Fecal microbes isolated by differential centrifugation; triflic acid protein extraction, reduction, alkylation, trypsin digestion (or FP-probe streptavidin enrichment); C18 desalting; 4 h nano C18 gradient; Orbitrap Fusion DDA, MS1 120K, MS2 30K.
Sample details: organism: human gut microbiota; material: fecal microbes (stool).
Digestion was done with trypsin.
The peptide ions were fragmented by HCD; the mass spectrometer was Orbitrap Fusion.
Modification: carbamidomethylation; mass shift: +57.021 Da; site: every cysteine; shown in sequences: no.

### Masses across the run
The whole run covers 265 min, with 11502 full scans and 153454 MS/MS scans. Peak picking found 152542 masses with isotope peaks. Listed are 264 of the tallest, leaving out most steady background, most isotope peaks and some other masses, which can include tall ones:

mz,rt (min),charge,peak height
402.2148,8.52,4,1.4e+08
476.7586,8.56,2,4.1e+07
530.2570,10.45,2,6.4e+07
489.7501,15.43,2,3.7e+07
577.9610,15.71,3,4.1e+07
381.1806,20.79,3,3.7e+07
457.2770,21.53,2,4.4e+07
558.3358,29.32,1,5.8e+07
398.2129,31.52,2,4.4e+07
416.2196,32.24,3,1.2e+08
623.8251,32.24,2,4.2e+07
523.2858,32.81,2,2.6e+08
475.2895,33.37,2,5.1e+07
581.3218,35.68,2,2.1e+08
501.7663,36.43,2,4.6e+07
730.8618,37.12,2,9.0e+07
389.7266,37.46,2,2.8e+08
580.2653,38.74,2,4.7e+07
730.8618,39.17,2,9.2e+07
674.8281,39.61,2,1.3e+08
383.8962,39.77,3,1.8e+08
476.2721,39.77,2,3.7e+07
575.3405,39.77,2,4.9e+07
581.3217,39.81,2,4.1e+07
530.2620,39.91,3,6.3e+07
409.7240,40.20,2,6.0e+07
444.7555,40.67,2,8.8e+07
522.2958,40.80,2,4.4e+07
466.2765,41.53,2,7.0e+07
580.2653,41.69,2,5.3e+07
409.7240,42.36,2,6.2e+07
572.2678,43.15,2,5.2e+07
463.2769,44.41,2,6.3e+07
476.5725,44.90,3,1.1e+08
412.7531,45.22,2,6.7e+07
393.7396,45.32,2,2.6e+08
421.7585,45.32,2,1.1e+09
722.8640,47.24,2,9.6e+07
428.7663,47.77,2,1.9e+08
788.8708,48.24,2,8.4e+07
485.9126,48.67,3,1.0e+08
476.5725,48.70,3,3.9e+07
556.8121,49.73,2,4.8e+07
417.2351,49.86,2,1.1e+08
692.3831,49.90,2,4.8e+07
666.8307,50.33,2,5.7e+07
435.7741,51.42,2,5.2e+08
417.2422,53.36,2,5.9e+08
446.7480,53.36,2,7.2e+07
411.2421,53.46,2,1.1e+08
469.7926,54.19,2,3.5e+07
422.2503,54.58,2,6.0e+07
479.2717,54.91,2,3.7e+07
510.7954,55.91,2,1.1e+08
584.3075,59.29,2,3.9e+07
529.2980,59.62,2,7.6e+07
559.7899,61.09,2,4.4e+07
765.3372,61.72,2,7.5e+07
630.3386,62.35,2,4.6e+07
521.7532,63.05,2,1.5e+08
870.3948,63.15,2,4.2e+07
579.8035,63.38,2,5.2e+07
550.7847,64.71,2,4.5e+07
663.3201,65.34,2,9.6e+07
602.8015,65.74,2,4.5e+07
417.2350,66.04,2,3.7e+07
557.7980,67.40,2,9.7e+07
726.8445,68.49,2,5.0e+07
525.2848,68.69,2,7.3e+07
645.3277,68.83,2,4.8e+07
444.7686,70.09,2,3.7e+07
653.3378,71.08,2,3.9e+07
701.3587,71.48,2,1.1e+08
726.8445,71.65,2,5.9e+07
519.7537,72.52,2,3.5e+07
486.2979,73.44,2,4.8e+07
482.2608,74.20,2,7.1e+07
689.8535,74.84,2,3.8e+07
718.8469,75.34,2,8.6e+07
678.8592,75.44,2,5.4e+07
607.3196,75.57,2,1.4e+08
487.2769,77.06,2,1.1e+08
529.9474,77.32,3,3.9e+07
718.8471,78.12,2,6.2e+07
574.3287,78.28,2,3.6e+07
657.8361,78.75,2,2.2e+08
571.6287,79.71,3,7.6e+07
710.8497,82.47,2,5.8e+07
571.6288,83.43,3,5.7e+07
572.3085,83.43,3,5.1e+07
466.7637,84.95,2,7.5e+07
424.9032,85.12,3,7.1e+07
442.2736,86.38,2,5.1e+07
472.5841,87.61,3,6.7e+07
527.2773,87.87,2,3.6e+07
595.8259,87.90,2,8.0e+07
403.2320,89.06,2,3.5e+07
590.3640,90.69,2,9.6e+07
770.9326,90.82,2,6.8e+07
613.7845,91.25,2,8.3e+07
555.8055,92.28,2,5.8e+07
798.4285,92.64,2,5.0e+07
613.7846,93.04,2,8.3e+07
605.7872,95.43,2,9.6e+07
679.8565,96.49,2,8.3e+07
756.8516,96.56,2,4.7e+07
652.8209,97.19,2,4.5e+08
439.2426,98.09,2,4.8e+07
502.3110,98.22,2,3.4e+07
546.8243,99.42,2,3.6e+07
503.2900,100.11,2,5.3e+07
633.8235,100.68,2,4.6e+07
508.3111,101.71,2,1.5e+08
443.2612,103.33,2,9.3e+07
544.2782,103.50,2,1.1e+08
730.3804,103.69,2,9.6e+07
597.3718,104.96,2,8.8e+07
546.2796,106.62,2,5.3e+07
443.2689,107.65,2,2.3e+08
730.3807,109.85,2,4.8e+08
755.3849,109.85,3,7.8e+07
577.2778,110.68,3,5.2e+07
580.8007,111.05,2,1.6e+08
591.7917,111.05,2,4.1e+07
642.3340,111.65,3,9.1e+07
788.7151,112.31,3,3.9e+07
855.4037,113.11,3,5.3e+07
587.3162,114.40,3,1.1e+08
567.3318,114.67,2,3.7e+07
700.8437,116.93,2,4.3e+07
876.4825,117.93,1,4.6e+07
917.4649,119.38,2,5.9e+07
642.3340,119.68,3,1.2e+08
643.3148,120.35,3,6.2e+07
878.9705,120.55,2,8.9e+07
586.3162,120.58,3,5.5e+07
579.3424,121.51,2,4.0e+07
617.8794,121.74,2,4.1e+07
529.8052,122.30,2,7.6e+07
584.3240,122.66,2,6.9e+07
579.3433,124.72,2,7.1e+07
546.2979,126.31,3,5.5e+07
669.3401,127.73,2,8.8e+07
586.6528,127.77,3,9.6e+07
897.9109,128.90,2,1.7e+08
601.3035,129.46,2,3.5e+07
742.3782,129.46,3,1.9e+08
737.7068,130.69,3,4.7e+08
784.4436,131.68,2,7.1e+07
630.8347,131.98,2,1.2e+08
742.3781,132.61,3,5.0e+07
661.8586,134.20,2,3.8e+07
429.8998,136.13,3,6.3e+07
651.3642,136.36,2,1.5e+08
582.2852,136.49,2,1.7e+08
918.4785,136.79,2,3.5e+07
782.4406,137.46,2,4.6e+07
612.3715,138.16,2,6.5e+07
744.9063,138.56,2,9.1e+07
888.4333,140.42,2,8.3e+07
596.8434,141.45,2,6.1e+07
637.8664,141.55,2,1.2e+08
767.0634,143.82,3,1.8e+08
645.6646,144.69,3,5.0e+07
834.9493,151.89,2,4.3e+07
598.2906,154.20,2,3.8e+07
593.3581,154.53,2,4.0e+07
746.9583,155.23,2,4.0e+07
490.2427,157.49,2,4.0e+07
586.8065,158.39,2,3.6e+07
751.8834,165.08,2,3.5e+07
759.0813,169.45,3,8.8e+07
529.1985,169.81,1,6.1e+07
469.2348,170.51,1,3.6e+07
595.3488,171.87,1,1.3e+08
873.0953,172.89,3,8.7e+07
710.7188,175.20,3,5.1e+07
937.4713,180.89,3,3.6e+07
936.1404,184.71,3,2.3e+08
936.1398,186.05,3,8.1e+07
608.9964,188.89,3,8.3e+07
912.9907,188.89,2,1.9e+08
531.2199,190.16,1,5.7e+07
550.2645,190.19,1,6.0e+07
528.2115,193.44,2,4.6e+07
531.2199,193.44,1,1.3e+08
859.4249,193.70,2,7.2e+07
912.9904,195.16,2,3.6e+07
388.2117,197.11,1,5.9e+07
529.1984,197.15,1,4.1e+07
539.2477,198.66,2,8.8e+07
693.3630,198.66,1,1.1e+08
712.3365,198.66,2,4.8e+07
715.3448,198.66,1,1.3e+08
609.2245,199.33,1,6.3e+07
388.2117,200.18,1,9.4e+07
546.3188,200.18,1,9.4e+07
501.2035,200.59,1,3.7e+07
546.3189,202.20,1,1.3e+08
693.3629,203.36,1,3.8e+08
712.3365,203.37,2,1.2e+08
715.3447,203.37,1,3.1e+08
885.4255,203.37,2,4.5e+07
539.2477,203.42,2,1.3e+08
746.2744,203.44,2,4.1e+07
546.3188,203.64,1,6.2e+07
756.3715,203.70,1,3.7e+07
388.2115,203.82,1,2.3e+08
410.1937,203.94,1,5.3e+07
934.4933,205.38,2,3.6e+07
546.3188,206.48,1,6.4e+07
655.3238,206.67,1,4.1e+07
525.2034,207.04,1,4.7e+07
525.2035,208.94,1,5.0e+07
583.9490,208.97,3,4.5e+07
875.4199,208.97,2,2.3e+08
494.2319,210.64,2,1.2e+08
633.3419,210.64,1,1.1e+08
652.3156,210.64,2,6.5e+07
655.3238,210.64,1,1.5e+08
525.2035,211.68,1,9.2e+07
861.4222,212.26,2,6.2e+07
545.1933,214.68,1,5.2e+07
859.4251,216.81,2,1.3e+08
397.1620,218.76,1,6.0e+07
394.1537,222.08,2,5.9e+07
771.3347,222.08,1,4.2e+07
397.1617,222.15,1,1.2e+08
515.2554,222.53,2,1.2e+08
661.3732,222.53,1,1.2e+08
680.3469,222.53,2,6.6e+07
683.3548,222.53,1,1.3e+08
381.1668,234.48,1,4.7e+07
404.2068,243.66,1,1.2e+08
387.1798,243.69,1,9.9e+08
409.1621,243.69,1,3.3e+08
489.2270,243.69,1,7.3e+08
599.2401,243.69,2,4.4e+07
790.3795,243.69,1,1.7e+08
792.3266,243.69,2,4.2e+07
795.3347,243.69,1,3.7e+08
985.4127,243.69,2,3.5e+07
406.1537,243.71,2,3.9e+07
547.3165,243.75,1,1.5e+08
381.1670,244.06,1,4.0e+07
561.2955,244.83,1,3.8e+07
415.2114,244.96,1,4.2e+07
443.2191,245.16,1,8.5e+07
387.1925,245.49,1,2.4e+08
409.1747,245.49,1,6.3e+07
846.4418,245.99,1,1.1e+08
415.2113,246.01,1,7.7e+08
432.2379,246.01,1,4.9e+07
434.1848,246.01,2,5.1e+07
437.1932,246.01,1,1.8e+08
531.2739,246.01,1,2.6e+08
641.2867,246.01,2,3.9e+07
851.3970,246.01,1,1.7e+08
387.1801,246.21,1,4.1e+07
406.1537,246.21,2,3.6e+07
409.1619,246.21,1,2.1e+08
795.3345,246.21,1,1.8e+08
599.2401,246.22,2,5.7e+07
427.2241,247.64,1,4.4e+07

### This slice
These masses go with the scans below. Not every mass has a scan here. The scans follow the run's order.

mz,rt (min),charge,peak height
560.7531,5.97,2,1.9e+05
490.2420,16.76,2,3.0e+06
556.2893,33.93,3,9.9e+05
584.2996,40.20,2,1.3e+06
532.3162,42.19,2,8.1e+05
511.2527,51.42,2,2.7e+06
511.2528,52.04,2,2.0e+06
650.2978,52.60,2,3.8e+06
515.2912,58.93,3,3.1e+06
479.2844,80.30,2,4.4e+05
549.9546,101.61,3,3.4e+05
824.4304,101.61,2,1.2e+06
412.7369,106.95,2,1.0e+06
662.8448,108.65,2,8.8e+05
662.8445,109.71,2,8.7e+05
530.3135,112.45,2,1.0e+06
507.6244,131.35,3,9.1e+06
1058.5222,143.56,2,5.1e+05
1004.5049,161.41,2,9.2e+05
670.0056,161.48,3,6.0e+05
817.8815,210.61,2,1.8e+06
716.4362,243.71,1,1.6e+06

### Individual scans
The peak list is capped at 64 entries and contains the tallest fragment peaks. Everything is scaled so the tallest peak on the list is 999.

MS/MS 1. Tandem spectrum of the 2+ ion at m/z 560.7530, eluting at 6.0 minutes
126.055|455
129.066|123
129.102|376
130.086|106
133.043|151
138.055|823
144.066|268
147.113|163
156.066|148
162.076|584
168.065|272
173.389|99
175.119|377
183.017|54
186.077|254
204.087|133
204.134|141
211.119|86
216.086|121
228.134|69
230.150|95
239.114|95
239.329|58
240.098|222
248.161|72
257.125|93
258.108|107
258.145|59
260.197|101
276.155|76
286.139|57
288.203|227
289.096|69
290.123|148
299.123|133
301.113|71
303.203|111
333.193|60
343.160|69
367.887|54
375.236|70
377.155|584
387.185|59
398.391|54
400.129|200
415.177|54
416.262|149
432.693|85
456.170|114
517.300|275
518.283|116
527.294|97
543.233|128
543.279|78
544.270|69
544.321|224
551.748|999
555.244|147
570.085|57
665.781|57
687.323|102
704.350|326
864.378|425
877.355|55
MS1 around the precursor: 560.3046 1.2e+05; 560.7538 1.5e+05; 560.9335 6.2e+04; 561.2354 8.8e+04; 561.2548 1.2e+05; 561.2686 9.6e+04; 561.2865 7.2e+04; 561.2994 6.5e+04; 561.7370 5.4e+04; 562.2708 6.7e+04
Ions assigned: 175.119 [y1 +R], 288.203 [y2 +L], 416.262 [y3 +Q], 544.321 [y4 +Q], 704.350 [y5 +C], 864.378 [y6 +C], 432.693 [y6++], 257.125 [b2 +QQ], 527.294 [y4-NH3], 687.323 [y5-NH3], 239.114 [b2-H2O], 240.098 [b2-NH3], 400.129 [b3-NH3], 551.748 [precursor-H2O++], 133.043 [imm C(cam)]
Hits: {"QQCCQQLR": "99%"}

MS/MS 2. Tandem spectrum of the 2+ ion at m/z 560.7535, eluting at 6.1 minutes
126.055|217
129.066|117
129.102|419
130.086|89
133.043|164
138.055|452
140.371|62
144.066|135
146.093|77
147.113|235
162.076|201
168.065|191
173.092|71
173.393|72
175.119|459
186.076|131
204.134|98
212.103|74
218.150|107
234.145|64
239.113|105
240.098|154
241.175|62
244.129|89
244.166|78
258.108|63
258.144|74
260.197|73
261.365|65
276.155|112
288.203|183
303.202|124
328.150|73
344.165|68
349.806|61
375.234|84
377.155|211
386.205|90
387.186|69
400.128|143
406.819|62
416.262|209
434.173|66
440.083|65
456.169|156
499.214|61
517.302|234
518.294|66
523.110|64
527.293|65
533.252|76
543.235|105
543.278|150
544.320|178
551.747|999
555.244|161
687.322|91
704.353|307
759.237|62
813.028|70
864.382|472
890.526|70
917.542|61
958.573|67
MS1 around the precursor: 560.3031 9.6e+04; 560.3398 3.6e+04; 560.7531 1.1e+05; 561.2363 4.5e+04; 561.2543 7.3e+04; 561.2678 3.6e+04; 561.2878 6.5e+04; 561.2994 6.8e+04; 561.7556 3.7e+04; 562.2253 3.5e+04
Same precursor as scan 1 and at about the same time. Shared peaks include scan 1's y1, y2, y3, y4, y5 and y6.
Ions assigned: 175.119 [y1 +R], 288.203 [y2 +L], 416.262 [y3 +Q], 544.320 [y4 +Q], 704.353 [y5 +C], 864.382 [y6 +C], 527.293 [y4-NH3], 687.322 [y5-NH3], 344.165 [y5-NH3++], 239.113 [b2-H2O], 240.098 [b2-NH3], 400.128 [b3-NH3], 551.747 [precursor-H2O++], 133.043 [imm C(cam)]
Hits: {"QQCCQQLR": "99%"}

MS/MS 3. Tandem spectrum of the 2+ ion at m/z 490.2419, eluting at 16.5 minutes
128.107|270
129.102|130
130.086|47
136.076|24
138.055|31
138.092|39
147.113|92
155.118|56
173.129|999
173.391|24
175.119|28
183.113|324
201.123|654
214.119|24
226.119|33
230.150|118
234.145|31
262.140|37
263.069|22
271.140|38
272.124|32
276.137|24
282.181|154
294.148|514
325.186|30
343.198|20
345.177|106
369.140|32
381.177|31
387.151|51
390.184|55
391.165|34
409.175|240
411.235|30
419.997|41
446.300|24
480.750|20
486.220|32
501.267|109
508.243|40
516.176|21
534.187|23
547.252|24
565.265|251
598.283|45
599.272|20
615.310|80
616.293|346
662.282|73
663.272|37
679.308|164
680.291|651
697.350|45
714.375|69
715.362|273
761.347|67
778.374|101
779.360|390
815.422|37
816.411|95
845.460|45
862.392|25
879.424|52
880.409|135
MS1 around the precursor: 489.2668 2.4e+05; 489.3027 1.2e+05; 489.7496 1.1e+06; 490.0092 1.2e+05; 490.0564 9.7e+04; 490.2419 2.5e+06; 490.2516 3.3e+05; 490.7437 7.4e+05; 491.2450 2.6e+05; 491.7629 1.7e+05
Ions assigned: 147.113 [y1 +K], 294.148 [y2 +M[Oxidation]], 409.175 [y3 +D], 508.243 [y4 +V], 565.265 [y5 +G], 680.291 [y6 +N[Deamidated]], 779.360 [y7 +V], 390.184 [y7++], 880.409 [y8 +T], 201.123 [b2 +VT], 129.102 [y1-H2O], 130.086 [y1-NH3], 230.150 [y2-CH4SO], 276.137 [y2-H2O], 345.177 [y3-CH4SO], 391.165 [y3-H2O], 501.267 [y5-CH4SO], 547.252 [y5-H2O], 616.293 [y6-CH4SO], 662.282 [y6-H2O], 663.272 [y6-NH3], 715.362 [y7-CH4SO], 761.347 [y7-H2O], 381.177 [y7-H2O++], 816.411 [y8-CH4SO], 862.392 [y8-H2O], 183.113 [b2-H2O], 282.181 [b3-H2O], 173.129 [a2], 263.069 [DM[Oxidation] internal], 272.124 [VN[Deamidated]G internal], 387.151 [N[Deamidated]GVD internal]
Hits: {"VTVN[Deamidated]GVDM[Oxidation]K": "99%"}

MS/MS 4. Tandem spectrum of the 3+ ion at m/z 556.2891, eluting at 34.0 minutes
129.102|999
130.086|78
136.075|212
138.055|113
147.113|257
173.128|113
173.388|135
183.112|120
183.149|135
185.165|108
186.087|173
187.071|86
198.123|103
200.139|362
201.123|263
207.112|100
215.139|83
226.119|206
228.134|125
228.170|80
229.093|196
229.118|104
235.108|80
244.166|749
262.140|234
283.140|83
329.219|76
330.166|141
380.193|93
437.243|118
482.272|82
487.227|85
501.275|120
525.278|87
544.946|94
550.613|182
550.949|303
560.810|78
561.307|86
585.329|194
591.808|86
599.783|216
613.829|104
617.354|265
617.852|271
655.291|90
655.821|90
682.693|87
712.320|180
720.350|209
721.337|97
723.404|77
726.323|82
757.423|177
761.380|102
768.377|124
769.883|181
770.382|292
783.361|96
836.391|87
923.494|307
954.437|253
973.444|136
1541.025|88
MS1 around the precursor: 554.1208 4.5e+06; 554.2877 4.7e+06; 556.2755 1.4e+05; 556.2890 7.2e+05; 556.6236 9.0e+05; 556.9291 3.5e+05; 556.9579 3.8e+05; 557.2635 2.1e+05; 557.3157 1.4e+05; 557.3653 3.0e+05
Ions assigned: 147.113 [y1 +K], 262.140 [y2 +D], 655.291 [y5 +TYE], 768.377 [y6 +L], 954.437 [y8 +GE], 655.821 [y11++ +EVK], 720.350 [y12++ +E], 769.883 [y13++ +V], 228.170 [b2 +KV], 585.329 [b5 +EEV], 129.102 [y1-H2O], 130.086 [y1-NH3], 329.219 [a3], 550.613 [precursor-NH3+++], 136.075 [imm Y], 550.949 [precursor-NH3+++ iso1], 770.382 [y13++ iso1]
Hits: {"KVEEVKGELTYEDK": "99%"}

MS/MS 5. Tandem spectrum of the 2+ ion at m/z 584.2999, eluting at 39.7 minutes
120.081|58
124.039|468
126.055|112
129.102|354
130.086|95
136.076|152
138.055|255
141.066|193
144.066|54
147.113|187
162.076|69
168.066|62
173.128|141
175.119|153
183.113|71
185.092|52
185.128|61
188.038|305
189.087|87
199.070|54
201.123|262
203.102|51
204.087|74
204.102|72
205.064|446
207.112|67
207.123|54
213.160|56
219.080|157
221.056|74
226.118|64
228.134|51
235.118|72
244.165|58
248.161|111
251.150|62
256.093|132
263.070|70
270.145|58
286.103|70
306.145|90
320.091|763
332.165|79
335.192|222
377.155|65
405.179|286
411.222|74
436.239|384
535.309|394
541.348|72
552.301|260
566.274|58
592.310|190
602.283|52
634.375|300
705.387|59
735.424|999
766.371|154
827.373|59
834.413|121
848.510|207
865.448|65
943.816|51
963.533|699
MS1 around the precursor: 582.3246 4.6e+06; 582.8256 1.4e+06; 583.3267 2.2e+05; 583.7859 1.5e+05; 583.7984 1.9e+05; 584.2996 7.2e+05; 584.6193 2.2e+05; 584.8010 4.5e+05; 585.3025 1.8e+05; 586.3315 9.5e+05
Ions assigned: 147.113 [y1 +K], 248.161 [y2 +T], 335.192 [y3 +S], 436.239 [y4 +T], 535.309 [y5 +V], 634.375 [y6 +V], 735.424 [y7 +T], 848.510 [y8 +I], 963.533 [y9 +D], 205.064 [b2 +GM[Oxidation]], 320.091 [b3 +D], 129.102 [y1-H2O], 130.086 [y1-NH3], 141.066 [b2-CH4SO], 256.093 [b3-CH4SO], 552.301 [precursor-CH4SO++], 173.128 [TV-CO internal], 183.113 [TV-H2O internal], 189.087 [TS internal], 201.123 [TV internal], 263.070 [M[Oxidation]D internal]
Hits: {"GM[Oxidation]DITVVTSTK": "99%"}

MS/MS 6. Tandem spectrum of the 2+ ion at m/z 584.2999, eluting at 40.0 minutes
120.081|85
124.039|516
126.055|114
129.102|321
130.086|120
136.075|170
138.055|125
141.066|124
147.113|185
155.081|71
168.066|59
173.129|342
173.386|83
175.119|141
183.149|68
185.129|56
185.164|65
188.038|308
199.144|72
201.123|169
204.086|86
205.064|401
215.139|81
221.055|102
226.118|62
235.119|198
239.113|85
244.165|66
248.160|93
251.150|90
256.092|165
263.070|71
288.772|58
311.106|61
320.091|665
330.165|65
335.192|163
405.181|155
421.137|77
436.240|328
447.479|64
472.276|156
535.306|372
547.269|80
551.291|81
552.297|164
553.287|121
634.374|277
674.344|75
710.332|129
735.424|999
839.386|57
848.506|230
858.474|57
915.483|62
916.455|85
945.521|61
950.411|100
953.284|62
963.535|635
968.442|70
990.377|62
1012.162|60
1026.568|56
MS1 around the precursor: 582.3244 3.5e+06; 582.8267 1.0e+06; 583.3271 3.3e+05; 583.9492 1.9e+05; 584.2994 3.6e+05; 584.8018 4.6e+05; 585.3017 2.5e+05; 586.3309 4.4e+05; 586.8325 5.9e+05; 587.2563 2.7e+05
Same precursor as scan 5 and at about the same time. Recurring here: scan 5's y2, y3, y4, y5, y6, y7, y8 and y9.
Ions assigned: 147.113 [y1 +K], 248.160 [y2 +T], 335.192 [y3 +S], 436.240 [y4 +T], 535.306 [y5 +V], 634.374 [y6 +V], 735.424 [y7 +T], 848.506 [y8 +I], 963.535 [y9 +D], 205.064 [b2 +GM[Oxidation]], 320.091 [b3 +D], 129.102 [y1-H2O], 130.086 [y1-NH3], 945.521 [y9-H2O], 141.066 [b2-CH4SO], 256.092 [b3-CH4SO], 552.297 [precursor-CH4SO++], 173.129 [TV-CO internal], 199.144 [VV internal], 201.123 [TV internal], 215.139 [IT internal], 263.070 [M[Oxidation]D internal], 330.165 [DIT internal]
Hits: {"GM[Oxidation]DITVVTSTK": "99%"}

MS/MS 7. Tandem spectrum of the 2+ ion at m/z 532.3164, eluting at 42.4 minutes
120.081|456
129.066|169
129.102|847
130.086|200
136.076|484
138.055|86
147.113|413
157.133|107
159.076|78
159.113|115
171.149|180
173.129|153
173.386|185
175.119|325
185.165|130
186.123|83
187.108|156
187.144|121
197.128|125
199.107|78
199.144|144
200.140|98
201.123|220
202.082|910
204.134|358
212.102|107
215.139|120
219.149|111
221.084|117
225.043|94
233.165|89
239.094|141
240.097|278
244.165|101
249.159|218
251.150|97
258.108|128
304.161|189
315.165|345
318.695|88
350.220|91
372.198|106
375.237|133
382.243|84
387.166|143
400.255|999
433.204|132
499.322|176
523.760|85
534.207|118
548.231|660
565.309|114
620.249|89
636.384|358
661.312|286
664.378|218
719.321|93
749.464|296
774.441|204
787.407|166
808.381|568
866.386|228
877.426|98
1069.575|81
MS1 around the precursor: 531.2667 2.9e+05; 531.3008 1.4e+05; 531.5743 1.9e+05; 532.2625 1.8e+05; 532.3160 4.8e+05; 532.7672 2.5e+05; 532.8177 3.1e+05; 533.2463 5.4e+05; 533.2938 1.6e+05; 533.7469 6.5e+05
Ions assigned: 147.113 [y1 +K], 204.134 [y2 +G], 400.255 [y4 +PV], 499.322 [y5 +V], 636.384 [y6 +H], 318.695 [y6++], 749.464 [y7 +I], 375.237 [y7++], 202.082 [b2 +SN], 315.165 [b3 +I], 565.309 [b5 +IH], 664.378 [b6 +V], 129.102 [y1-H2O], 130.086 [y1-NH3], 186.123 [y2-H2O], 187.108 [y2-NH3], 382.243 [y4-H2O], 350.220 [IHV internal]
Hits: {"SNIIHVPVGK": "99%"}

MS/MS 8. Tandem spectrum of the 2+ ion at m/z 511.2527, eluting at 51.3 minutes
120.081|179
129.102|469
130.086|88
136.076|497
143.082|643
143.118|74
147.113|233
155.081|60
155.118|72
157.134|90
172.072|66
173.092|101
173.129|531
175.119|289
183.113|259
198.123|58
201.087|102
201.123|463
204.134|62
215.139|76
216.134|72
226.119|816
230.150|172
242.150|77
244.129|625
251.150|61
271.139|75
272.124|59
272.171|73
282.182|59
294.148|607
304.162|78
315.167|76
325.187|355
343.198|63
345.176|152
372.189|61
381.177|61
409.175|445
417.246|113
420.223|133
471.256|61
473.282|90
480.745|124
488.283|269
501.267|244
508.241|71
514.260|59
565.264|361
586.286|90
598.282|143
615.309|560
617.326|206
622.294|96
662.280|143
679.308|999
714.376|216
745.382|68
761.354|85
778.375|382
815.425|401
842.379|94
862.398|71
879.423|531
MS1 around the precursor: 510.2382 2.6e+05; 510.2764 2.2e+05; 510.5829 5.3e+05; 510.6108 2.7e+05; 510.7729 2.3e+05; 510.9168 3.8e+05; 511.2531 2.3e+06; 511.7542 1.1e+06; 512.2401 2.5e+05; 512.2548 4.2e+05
Relative to scan 3, this peptide measures about 42.02 Da heavier. The peaks in common include scan 3's y1, y2, y3, y4 and y5.
Ions assigned: 147.113 [y1 +K], 294.148 [y2 +M[Oxidation]], 409.175 [y3 +D], 508.241 [y4 +V], 565.264 [y5 +G], 679.308 [y6 +N], 778.375 [y7 +V], 879.423 [y8 +T], 143.082 [b1 +[Carbamyl]-V], 244.129 [b2 +T], 343.198 [b3 +V], 514.260 [b5 +NG], 129.102 [y1-H2O], 130.086 [y1-NH3], 230.150 [y2-CH4SO], 345.176 [y3-CH4SO], 501.267 [y5-CH4SO], 615.309 [y6-CH4SO], 662.280 [y6-NH3], 714.376 [y7-CH4SO], 761.354 [y7-NH3], 381.177 [y7-NH3++], 815.425 [y8-CH4SO], 862.398 [y8-NH3], 226.119 [b2-H2O], 325.187 [b3-H2O], 216.134 [a2], 172.072 [NG internal], 173.129 [TV-CO internal], 183.113 [TV-H2O internal], 201.123 [TV internal], 271.139 [VNG internal], 272.124 [GVD internal], 315.167 [TVN internal], 372.189 [TVNG internal]
Hits: {"[Carbamyl]-VTVNGVDM[Oxidation]K": "90%"}

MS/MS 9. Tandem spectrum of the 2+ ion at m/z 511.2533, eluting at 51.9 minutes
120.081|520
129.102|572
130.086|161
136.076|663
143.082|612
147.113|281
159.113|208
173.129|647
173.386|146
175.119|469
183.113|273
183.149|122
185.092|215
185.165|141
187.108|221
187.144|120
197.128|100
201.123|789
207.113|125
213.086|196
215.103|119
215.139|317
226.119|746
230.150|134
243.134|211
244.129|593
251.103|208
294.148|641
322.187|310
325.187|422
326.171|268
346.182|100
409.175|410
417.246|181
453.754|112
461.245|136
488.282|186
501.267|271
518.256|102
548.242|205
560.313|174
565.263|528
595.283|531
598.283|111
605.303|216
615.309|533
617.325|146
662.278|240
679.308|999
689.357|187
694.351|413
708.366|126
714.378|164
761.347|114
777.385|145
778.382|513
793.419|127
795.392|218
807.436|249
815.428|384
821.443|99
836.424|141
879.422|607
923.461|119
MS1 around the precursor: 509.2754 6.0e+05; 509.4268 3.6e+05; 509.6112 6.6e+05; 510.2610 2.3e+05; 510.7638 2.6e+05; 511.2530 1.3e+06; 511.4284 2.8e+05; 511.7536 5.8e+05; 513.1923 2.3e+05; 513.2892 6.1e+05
Same precursor as scan 8. Recurring here: that scan's b2, y1, y2, y3, y5, y6, y7 and y8.
Ions assigned: 147.113 [y1 +K], 294.148 [y2 +M[Oxidation]], 409.175 [y3 +D], 565.263 [y5 +GV], 679.308 [y6 +N], 778.382 [y7 +V], 879.422 [y8 +T], 143.082 [b1 +[Carbamyl]-V], 244.129 [b2 +T], 129.102 [y1-H2O], 130.086 [y1-NH3], 230.150 [y2-CH4SO], 501.267 [y5-CH4SO], 548.242 [y5-NH3], 615.309 [y6-CH4SO], 662.278 [y6-NH3], 714.378 [y7-CH4SO], 761.347 [y7-NH3], 815.428 [y8-CH4SO], 226.119 [b2-H2O], 325.187 [b3-H2O]
Hits: {"[Carbamyl]-VTVNGVDM[Oxidation]K": "90%"}

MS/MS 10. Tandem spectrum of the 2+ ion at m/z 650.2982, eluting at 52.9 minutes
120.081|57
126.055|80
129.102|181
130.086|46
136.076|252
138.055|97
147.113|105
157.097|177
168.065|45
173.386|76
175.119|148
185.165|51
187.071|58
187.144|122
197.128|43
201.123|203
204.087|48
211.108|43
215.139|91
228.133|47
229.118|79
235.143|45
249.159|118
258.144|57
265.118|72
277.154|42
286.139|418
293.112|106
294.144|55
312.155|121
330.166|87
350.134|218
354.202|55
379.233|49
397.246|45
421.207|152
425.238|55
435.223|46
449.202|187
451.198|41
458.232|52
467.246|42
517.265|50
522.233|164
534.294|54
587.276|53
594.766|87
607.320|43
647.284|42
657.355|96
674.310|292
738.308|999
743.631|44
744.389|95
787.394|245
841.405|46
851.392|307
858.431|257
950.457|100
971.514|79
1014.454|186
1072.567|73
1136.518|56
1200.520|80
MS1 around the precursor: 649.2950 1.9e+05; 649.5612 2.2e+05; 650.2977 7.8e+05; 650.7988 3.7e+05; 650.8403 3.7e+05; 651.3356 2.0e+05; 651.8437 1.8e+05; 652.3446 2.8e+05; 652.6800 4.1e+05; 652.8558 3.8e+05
Ions assigned: 175.119 [y1 +R], 451.198 [y3 +M[Oxidation]E], 522.233 [y4 +A], 738.308 [y6 +SE], 851.392 [y7 +I], 1014.454 [y8 +Y], 1200.520 [y10 +GE], 157.097 [b2 +VG], 286.139 [b3 +E], 449.202 [b4 +Y], 458.232 [y4-CH4SO], 587.276 [y5-CH4SO], 674.310 [y6-CH4SO], 787.394 [y7-CH4SO], 950.457 [y8-CH4SO], 1136.518 [y10-CH4SO], 129.102 [a2], 258.144 [a3], 421.207 [a4], 187.071 [GE internal], 201.123 [IS internal], 249.159 [YI-CO internal], 265.118 [EY-CO internal], 277.154 [YI internal], 293.112 [EY internal], 312.155 [ISE-H2O internal], 330.166 [ISE internal], 350.134 [GEY internal], 136.076 [imm Y]
Hits: {"VGEYISEAM[Oxidation]ER": "99%"}

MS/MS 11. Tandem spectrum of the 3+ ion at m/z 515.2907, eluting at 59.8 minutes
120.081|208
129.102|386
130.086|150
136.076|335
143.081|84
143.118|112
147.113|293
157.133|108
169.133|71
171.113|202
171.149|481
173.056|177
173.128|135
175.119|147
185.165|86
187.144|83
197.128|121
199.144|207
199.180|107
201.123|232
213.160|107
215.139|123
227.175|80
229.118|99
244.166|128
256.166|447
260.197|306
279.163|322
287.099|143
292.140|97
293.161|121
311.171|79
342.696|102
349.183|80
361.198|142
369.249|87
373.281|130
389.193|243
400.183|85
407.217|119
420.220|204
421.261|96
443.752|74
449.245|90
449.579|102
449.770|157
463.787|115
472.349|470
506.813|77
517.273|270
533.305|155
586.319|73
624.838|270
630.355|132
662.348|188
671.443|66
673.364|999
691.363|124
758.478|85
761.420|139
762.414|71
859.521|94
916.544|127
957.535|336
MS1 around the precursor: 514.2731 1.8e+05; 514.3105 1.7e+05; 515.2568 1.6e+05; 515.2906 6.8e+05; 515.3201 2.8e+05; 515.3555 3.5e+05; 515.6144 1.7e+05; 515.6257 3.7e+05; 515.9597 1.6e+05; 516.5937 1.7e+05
Ions assigned: 147.113 [y1 +K], 260.197 [y2 +I], 373.281 [y3 +I], 187.144 [y3++], 244.166 [y4++ +N], 443.752 [y8++], 957.535 [y9 +A], 586.319 [b7], 129.102 [y1-H2O], 130.086 [y1-NH3]
Hits: {"SVGITAGASTPNNIIK selected as M+1": "60%"}

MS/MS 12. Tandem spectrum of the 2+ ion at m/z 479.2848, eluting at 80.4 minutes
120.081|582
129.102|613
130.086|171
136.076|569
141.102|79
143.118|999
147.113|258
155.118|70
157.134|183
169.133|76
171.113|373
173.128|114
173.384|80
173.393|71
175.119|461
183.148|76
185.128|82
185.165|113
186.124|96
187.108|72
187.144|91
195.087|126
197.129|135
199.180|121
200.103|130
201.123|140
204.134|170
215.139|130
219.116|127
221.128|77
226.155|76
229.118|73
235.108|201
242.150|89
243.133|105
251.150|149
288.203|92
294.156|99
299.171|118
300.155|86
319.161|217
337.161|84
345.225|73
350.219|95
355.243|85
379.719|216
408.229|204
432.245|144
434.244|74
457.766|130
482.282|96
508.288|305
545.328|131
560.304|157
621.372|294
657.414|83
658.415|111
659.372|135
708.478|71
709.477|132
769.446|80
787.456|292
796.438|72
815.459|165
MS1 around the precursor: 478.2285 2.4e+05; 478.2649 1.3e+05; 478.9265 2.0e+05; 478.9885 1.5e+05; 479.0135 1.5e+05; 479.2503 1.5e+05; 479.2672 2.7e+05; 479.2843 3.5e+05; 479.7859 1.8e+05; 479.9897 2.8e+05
Ions assigned: 147.113 [y1 +K], 204.134 [y2 +G], 319.161 [y3 +D], 432.245 [y4 +L], 545.328 [y5 +L], 658.415 [y6 +L], 787.456 [y7 +E], 171.113 [b2 +AV], 300.155 [b3 +E], 129.102 [y1-H2O], 130.086 [y1-NH3], 186.124 [y2-H2O], 187.108 [y2-NH3], 769.446 [y7-H2O], 143.118 [a2]
Hits: {"AVELLLDGK": "99%"}

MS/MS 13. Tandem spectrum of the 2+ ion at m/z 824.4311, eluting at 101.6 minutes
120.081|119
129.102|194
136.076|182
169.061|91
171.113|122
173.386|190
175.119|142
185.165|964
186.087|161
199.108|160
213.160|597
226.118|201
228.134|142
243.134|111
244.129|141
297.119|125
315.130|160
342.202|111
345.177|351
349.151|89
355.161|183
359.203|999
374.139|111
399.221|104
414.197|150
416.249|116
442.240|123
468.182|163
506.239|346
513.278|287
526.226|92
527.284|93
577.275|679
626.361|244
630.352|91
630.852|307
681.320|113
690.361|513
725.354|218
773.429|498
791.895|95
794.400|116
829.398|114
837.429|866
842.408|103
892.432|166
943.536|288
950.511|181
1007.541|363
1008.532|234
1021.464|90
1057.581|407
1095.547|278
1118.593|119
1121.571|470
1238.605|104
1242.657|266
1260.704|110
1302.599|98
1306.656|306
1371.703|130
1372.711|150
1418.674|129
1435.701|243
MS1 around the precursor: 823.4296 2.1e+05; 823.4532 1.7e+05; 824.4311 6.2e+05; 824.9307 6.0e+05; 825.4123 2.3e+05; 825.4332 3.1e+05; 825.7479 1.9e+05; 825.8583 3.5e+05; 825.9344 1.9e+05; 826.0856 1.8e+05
Ions assigned: 175.119 [y1 +R], 359.203 [y3 +PS], 506.239 [y4 +M[Oxidation]], 577.275 [y5 +A], 690.361 [y6 +I], 837.429 [y7 +F], 950.511 [y8 +L], 1007.541 [y9 +G], 1121.571 [y10 +N], 1306.656 [y12 +GQ], 1435.701 [y13 +E], 213.160 [b2 +VI], 342.202 [b3 +E], 399.221 [b4 +G], 527.284 [b5 +Q], 442.240 [y4-CH4SO], 513.278 [y5-CH4SO], 626.361 [y6-CH4SO], 773.429 [y7-CH4SO], 943.536 [y9-CH4SO], 1057.581 [y10-CH4SO], 1242.657 [y12-CH4SO], 1371.703 [y13-CH4SO], 1418.674 [y13-NH3], 681.320 [b7-NH3], 794.400 [b8-NH3], 185.165 [a2], 171.113 [GL internal], 186.087 [GQ internal], 243.134 [IE internal], 297.119 [EGQ-H2O internal], 315.130 [EGQ internal], 120.081 [imm F], 1372.711 [y13-CH4SO iso1]
Hits: {"VIEGQNGLFIAM[Oxidation]PSR": "99%"}

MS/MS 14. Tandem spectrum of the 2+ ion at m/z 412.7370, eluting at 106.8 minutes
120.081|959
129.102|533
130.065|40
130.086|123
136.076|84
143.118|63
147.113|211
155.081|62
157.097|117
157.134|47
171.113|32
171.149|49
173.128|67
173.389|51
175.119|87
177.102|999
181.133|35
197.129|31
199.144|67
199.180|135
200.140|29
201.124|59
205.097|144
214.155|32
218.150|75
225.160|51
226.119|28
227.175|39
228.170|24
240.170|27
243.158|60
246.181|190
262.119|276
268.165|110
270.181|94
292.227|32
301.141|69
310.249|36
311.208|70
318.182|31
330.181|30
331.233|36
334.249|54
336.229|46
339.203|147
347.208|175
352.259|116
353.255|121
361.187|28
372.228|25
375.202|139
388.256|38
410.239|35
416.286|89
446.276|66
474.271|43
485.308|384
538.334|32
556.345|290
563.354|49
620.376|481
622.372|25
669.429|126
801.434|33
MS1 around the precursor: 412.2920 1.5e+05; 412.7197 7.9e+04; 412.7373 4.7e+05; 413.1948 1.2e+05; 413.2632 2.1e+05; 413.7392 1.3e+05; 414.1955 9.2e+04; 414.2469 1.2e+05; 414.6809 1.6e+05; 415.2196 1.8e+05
Ions assigned: 147.113 [y1 +K], 246.181 [y2 +V], 416.286 [y4 +GL], 563.354 [y5 +F], 620.376 [y6 +G], 205.097 [b2 +GF], 262.119 [b3 +G], 129.102 [y1-H2O], 130.086 [y1-NH3], 228.170 [y2-H2O], 177.102 [a2], 143.118 [GL-CO internal], 171.113 [GL internal], 270.181 [GLV internal], 318.182 [FGL internal], 375.202 [GFGL internal], 120.081 [imm F]
Hits: {"GFGFGLVK": "70%"}

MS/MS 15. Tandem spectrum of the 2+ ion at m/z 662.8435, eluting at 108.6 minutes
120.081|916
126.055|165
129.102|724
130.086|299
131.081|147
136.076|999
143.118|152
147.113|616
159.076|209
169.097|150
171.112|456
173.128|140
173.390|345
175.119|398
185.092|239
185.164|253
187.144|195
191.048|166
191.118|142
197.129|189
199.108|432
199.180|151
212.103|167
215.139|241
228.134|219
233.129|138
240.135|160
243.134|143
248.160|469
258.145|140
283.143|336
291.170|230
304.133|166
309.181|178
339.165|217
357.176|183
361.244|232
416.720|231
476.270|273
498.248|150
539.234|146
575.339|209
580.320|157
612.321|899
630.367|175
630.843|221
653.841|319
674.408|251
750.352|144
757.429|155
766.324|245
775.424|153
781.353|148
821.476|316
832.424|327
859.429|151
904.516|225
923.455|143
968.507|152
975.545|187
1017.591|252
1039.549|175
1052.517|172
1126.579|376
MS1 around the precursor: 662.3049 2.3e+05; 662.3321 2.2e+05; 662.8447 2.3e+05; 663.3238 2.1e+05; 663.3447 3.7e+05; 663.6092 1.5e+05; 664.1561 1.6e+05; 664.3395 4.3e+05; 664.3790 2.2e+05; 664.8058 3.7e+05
Ions assigned: 147.113 [y1 +K], 248.160 [y2 +T], 361.244 [y3 +I], 476.270 [y4 +D], 575.339 [y5 +V], 674.408 [y6 +V], 821.476 [y7 +F], 968.507 [y8 +M[Oxidation]], 1039.549 [y9 +A], 1126.579 [y10 +S], 612.321 [y11++ +P], 199.108 [b2 +TP], 357.176 [b4 +SA], 750.352 [b7 +M[Oxidation]FV], 129.102 [y1-H2O], 130.086 [y1-NH3], 904.516 [y8-CH4SO], 975.545 [y9-CH4SO], 580.320 [y11-CH4SO++], 339.165 [b4-H2O], 171.112 [a2], 258.145 [a3], 630.843 [precursor-CH4SO++], 653.841 [precursor-H2O++], 131.081 [SA-CO internal], 159.076 [SA internal], 185.092 [PS internal], 187.144 [IT-CO internal], 197.129 [IT-H2O internal], 215.139 [IT internal], 120.081 [imm F]
Hits: {"TPSAM[Oxidation]FVVDITK": "99%"}

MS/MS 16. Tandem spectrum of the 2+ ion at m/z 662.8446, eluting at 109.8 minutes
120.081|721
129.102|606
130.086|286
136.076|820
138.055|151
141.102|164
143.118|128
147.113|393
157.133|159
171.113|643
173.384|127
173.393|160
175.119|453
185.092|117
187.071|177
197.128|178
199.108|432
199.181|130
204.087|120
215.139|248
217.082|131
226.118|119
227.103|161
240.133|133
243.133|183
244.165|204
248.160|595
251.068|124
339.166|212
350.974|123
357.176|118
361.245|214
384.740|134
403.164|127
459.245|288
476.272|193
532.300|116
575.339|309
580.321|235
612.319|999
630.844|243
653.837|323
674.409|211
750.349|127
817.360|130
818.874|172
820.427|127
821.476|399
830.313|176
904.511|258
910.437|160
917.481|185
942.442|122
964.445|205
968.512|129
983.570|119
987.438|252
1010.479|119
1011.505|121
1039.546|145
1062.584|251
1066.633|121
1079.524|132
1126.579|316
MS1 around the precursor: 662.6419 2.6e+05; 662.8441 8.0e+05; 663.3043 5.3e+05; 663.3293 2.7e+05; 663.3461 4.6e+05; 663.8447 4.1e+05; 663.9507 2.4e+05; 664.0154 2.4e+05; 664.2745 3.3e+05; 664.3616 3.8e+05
The same precursor as scan 15. The peaks in common include scan 15's y4, y5, y6, y7, y8, y9, y10 and y11++.
Ions assigned: 147.113 [y1 +K], 248.160 [y2 +T], 361.245 [y3 +I], 476.272 [y4 +D], 575.339 [y5 +V], 674.409 [y6 +V], 821.476 [y7 +F], 968.512 [y8 +M[Oxidation]], 1039.546 [y9 +A], 1126.579 [y10 +S], 612.319 [y11++ +P], 199.108 [b2 +TP], 357.176 [b4 +SA], 750.349 [b7 +M[Oxidation]FV], 964.445 [b9 +VD], 129.102 [y1-H2O], 130.086 [y1-NH3], 459.245 [y4-NH3], 904.511 [y8-CH4SO], 1062.584 [y10-CH4SO], 580.321 [y11-CH4SO++], 339.166 [b4-H2O], 171.113 [a2], 630.844 [precursor-CH4SO++], 653.837 [precursor-H2O++], 185.092 [PS internal], 197.128 [IT-H2O internal], 215.139 [IT internal], 403.164 [PSAM[Oxidation] internal], 120.081 [imm F]
Hits: {"TPSAM[Oxidation]FVVDITK": "99%"}

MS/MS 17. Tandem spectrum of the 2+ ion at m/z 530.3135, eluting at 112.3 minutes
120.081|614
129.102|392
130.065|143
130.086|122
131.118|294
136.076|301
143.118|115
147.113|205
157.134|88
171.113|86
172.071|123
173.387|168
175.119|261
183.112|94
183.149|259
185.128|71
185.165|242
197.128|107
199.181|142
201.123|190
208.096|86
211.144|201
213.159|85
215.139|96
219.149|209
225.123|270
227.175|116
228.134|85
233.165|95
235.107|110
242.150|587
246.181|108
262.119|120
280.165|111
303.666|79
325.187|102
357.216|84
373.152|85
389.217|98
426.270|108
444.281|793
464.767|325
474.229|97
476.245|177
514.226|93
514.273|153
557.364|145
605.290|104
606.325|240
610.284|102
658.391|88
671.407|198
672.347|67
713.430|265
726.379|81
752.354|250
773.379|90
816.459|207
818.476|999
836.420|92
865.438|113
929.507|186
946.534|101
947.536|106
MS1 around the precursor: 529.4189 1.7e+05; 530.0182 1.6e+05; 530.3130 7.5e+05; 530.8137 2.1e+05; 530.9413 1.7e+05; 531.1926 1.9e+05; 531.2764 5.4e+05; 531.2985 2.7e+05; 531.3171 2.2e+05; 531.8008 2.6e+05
Ions assigned: 147.113 [y1 +K], 246.181 [y2 +V], 444.281 [y4 +PT], 557.364 [y5 +I], 671.407 [y6 +N], 818.476 [y7 +F], 946.534 [y8 +Q], 242.150 [b2 +IQ], 389.217 [b3 +F], 129.102 [y1-H2O], 130.086 [y1-NH3], 426.270 [y4-H2O], 929.507 [y8-NH3], 464.767 [y8-H2O++], 225.123 [b2-NH3], 183.112 [TV-H2O internal], 183.149 [IP-CO internal], 201.123 [TV internal], 211.144 [IP internal], 228.134 [NI internal], 262.119 [FN internal], 325.187 [NIP internal], 120.081 [imm F], 947.536 [y8 iso1]
Hits: {"IQFNIPTVK": "99%"}

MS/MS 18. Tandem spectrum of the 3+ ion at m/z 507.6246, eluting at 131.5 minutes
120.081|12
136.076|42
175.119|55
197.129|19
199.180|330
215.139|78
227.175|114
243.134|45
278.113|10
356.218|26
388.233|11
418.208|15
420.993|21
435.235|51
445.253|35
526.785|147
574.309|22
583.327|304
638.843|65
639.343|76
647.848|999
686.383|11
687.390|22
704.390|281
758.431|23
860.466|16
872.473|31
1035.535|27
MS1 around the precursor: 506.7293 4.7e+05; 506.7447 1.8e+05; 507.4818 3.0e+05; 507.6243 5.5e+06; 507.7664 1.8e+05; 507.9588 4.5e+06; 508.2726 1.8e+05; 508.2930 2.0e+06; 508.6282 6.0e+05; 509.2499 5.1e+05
Ions assigned: 175.119 [y1 +R], 583.327 [y9++], 647.848 [y10++ +E], 704.390 [y11++ +L], 227.175 [b2 +IL], 356.218 [b3 +E], 638.843 [y10-H2O++], 199.180 [a2], 215.139 [LE-CO internal], 243.134 [LE internal], 120.081 [imm F], 639.343 [y10-H2O++ iso1]
Hits: {"ILEQLVRFIM[Oxidation]SR": "25%", "LLT[HexNAc]TEKERSIK": "5%"}
Different peptides fit this precursor.

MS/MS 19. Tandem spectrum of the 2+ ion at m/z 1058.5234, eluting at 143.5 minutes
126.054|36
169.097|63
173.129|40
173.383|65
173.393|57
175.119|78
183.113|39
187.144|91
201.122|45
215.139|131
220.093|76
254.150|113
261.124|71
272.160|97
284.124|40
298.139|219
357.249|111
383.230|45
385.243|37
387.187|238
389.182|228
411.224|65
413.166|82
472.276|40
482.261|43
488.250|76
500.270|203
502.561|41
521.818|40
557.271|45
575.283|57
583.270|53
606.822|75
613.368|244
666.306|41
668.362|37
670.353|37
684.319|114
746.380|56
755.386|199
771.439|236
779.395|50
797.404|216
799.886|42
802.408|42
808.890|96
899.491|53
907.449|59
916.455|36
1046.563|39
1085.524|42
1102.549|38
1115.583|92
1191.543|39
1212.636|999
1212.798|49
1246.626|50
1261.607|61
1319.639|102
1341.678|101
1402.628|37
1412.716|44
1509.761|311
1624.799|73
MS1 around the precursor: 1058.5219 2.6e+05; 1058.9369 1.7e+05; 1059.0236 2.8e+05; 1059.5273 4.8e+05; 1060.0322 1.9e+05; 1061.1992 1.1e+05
Ions assigned: 175.119 [y1 +R], 613.368 [y5], 771.439 [y7 +GT], 899.491 [y8 +Q], 1046.563 [y9 +F], 1319.639 [y11 +P[Oxidation]C], 808.890 [y14++ +PAE], 215.139 [b2 +IT], 272.160 [b3 +G], 385.243 [b4 +L], 500.270 [b5 +D], 668.362 [b7 +PA], 797.404 [b8 +E], 1402.628 [b13], 799.886 [y14-H2O++], 254.150 [b3-H2O], 482.261 [b5-H2O], 779.395 [b8-H2O], 187.144 [a2], 357.249 [a4], 472.276 [a5], 284.124 [DPA internal], 298.139 [PAE internal], 387.187 [TGLD internal], 413.166 [DPAE internal]
Hits: {"ITGLDPAEP[Oxidation]CFQGTPELVR": "90%"}

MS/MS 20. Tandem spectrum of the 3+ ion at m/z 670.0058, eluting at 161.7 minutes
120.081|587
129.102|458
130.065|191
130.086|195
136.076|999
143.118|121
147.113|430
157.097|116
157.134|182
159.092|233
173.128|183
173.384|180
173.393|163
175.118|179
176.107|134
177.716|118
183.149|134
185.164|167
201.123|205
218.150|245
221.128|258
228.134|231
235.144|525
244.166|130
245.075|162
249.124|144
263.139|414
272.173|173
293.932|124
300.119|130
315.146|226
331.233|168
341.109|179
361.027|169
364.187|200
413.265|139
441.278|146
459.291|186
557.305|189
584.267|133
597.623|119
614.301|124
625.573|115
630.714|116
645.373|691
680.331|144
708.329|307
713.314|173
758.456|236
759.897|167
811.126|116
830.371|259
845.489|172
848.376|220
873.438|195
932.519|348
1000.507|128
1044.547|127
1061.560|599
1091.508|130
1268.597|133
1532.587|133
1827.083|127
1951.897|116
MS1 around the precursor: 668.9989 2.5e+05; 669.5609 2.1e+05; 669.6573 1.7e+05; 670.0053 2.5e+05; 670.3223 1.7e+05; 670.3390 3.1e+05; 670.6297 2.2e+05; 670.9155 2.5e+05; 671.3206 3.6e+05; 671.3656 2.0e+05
Ions assigned: 147.113 [y1 +K], 218.150 [y2 +A], 331.233 [y3 +L], 459.291 [y4 +Q], 645.373 [y5 +W], 758.456 [y6 +I], 845.489 [y7 +S], 932.519 [y8 +S], 1061.560 [y9 +E], 873.438 [y16++], 263.139 [b2 +VY], 364.187 [b3 +T], 848.376 [b8], 129.102 [y1-H2O], 130.086 [y1-NH3], 201.123 [y2-NH3], 830.371 [b8-H2O], 235.144 [a2], 157.097 [GV internal], 300.119 [PSD internal], 315.146 [WQ internal], 584.267 [PSDQGV internal], 136.076 [imm Y], 159.092 [imm W]
Hits: {"VYTPSDQGVESSIWQLAK": "99%"}

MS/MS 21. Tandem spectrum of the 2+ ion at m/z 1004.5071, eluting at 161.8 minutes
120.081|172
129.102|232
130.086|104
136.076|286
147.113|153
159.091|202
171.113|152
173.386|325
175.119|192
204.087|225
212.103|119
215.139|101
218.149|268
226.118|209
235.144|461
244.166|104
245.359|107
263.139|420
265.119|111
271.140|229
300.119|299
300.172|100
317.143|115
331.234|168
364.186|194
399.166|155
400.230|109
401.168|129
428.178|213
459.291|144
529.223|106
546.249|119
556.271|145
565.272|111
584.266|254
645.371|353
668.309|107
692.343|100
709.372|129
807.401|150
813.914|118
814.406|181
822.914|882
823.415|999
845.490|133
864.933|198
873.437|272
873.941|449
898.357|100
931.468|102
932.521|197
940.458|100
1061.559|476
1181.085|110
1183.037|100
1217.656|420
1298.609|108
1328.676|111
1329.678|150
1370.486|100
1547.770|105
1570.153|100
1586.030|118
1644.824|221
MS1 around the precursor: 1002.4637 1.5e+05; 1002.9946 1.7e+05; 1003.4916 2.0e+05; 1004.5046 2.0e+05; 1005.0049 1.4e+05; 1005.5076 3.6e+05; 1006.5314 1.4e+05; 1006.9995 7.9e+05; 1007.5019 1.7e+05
Same neutral mass as scan 20, in a different charge state and at about the same time. Recurring here: that scan's y2, y3, y4, y5, y7, y8, y9 and y16++.
Ions assigned: 147.113 [y1 +K], 218.149 [y2 +A], 331.234 [y3 +L], 459.291 [y4 +Q], 645.371 [y5 +W], 845.490 [y7 +SI], 932.521 [y8 +S], 1061.559 [y9 +E], 1217.656 [y11 +GV], 1547.770 [y14 +SDQ], 1644.824 [y15 +P], 822.914 [y15++], 873.437 [y16++ +T], 263.139 [b2 +VY], 364.186 [b3 +T], 129.102 [y1-H2O], 130.086 [y1-NH3], 1328.676 [y12-NH3], 813.914 [y15-H2O++], 814.406 [y15-NH3++], 864.933 [y16-NH3++], 235.144 [a2], 265.119 [YT internal], 300.119 [PSD internal], 300.172 [IW internal], 401.168 [TPSD internal], 428.178 [PSDQ internal], 584.266 [PSDQGV internal], 136.076 [imm Y], 159.091 [imm W], 823.415 [y15++ iso1], 873.941 [y16++ iso1], 1329.678 [y12-NH3 iso1]
Hits: {"VYTPSDQGVESSIWQLAK": "99%"}

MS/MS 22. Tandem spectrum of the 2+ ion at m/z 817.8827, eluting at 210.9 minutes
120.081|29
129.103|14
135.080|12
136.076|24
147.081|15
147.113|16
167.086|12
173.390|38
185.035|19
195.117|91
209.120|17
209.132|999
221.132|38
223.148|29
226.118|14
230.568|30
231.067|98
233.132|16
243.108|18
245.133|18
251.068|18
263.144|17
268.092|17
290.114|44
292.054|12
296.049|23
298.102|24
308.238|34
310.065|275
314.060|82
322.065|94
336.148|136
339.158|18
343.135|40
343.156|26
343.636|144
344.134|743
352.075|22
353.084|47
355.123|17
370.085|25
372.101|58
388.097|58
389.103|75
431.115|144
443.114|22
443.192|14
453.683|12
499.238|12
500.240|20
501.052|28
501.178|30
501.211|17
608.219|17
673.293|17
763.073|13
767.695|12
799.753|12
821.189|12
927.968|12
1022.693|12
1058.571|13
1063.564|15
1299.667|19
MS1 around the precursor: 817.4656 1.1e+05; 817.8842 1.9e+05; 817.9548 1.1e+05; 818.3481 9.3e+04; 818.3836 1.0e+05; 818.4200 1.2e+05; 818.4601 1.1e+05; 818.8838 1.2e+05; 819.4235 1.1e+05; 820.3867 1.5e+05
Ions assigned: -
Hits: no peptide assigned

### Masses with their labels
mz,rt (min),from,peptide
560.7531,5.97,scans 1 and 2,QQCCQQLR
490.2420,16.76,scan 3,VTVN[Deamidated]GVDM[Oxidation]K
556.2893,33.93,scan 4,KVEEVKGELTYEDK
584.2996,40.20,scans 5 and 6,GM[Oxidation]DITVVTSTK
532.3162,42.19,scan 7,SNIIHVPVGK
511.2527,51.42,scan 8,[Carbamyl]-VTVNGVDM[Oxidation]K
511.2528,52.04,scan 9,[Carbamyl]-VTVNGVDM[Oxidation]K
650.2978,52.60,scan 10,VGEYISEAM[Oxidation]ER
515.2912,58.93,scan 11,SVGITAGASTPNNIIK selected as M+1 (uncertain)
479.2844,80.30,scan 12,AVELLLDGK
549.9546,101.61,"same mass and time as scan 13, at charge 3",VIEGQNGLFIAM[Oxidation]PSR
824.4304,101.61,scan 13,VIEGQNGLFIAM[Oxidation]PSR
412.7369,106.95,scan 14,GFGFGLVK (uncertain)
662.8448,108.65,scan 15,TPSAM[Oxidation]FVVDITK
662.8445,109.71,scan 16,TPSAM[Oxidation]FVVDITK
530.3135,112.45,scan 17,IQFNIPTVK
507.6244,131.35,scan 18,ILEQLVRFIM[Oxidation]SR (only a guess)
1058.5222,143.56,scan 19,ITGLDPAEP[Oxidation]CFQGTPELVR
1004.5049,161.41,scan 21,VYTPSDQGVESSIWQLAK
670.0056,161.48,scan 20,VYTPSDQGVESSIWQLAK
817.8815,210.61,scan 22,unknown
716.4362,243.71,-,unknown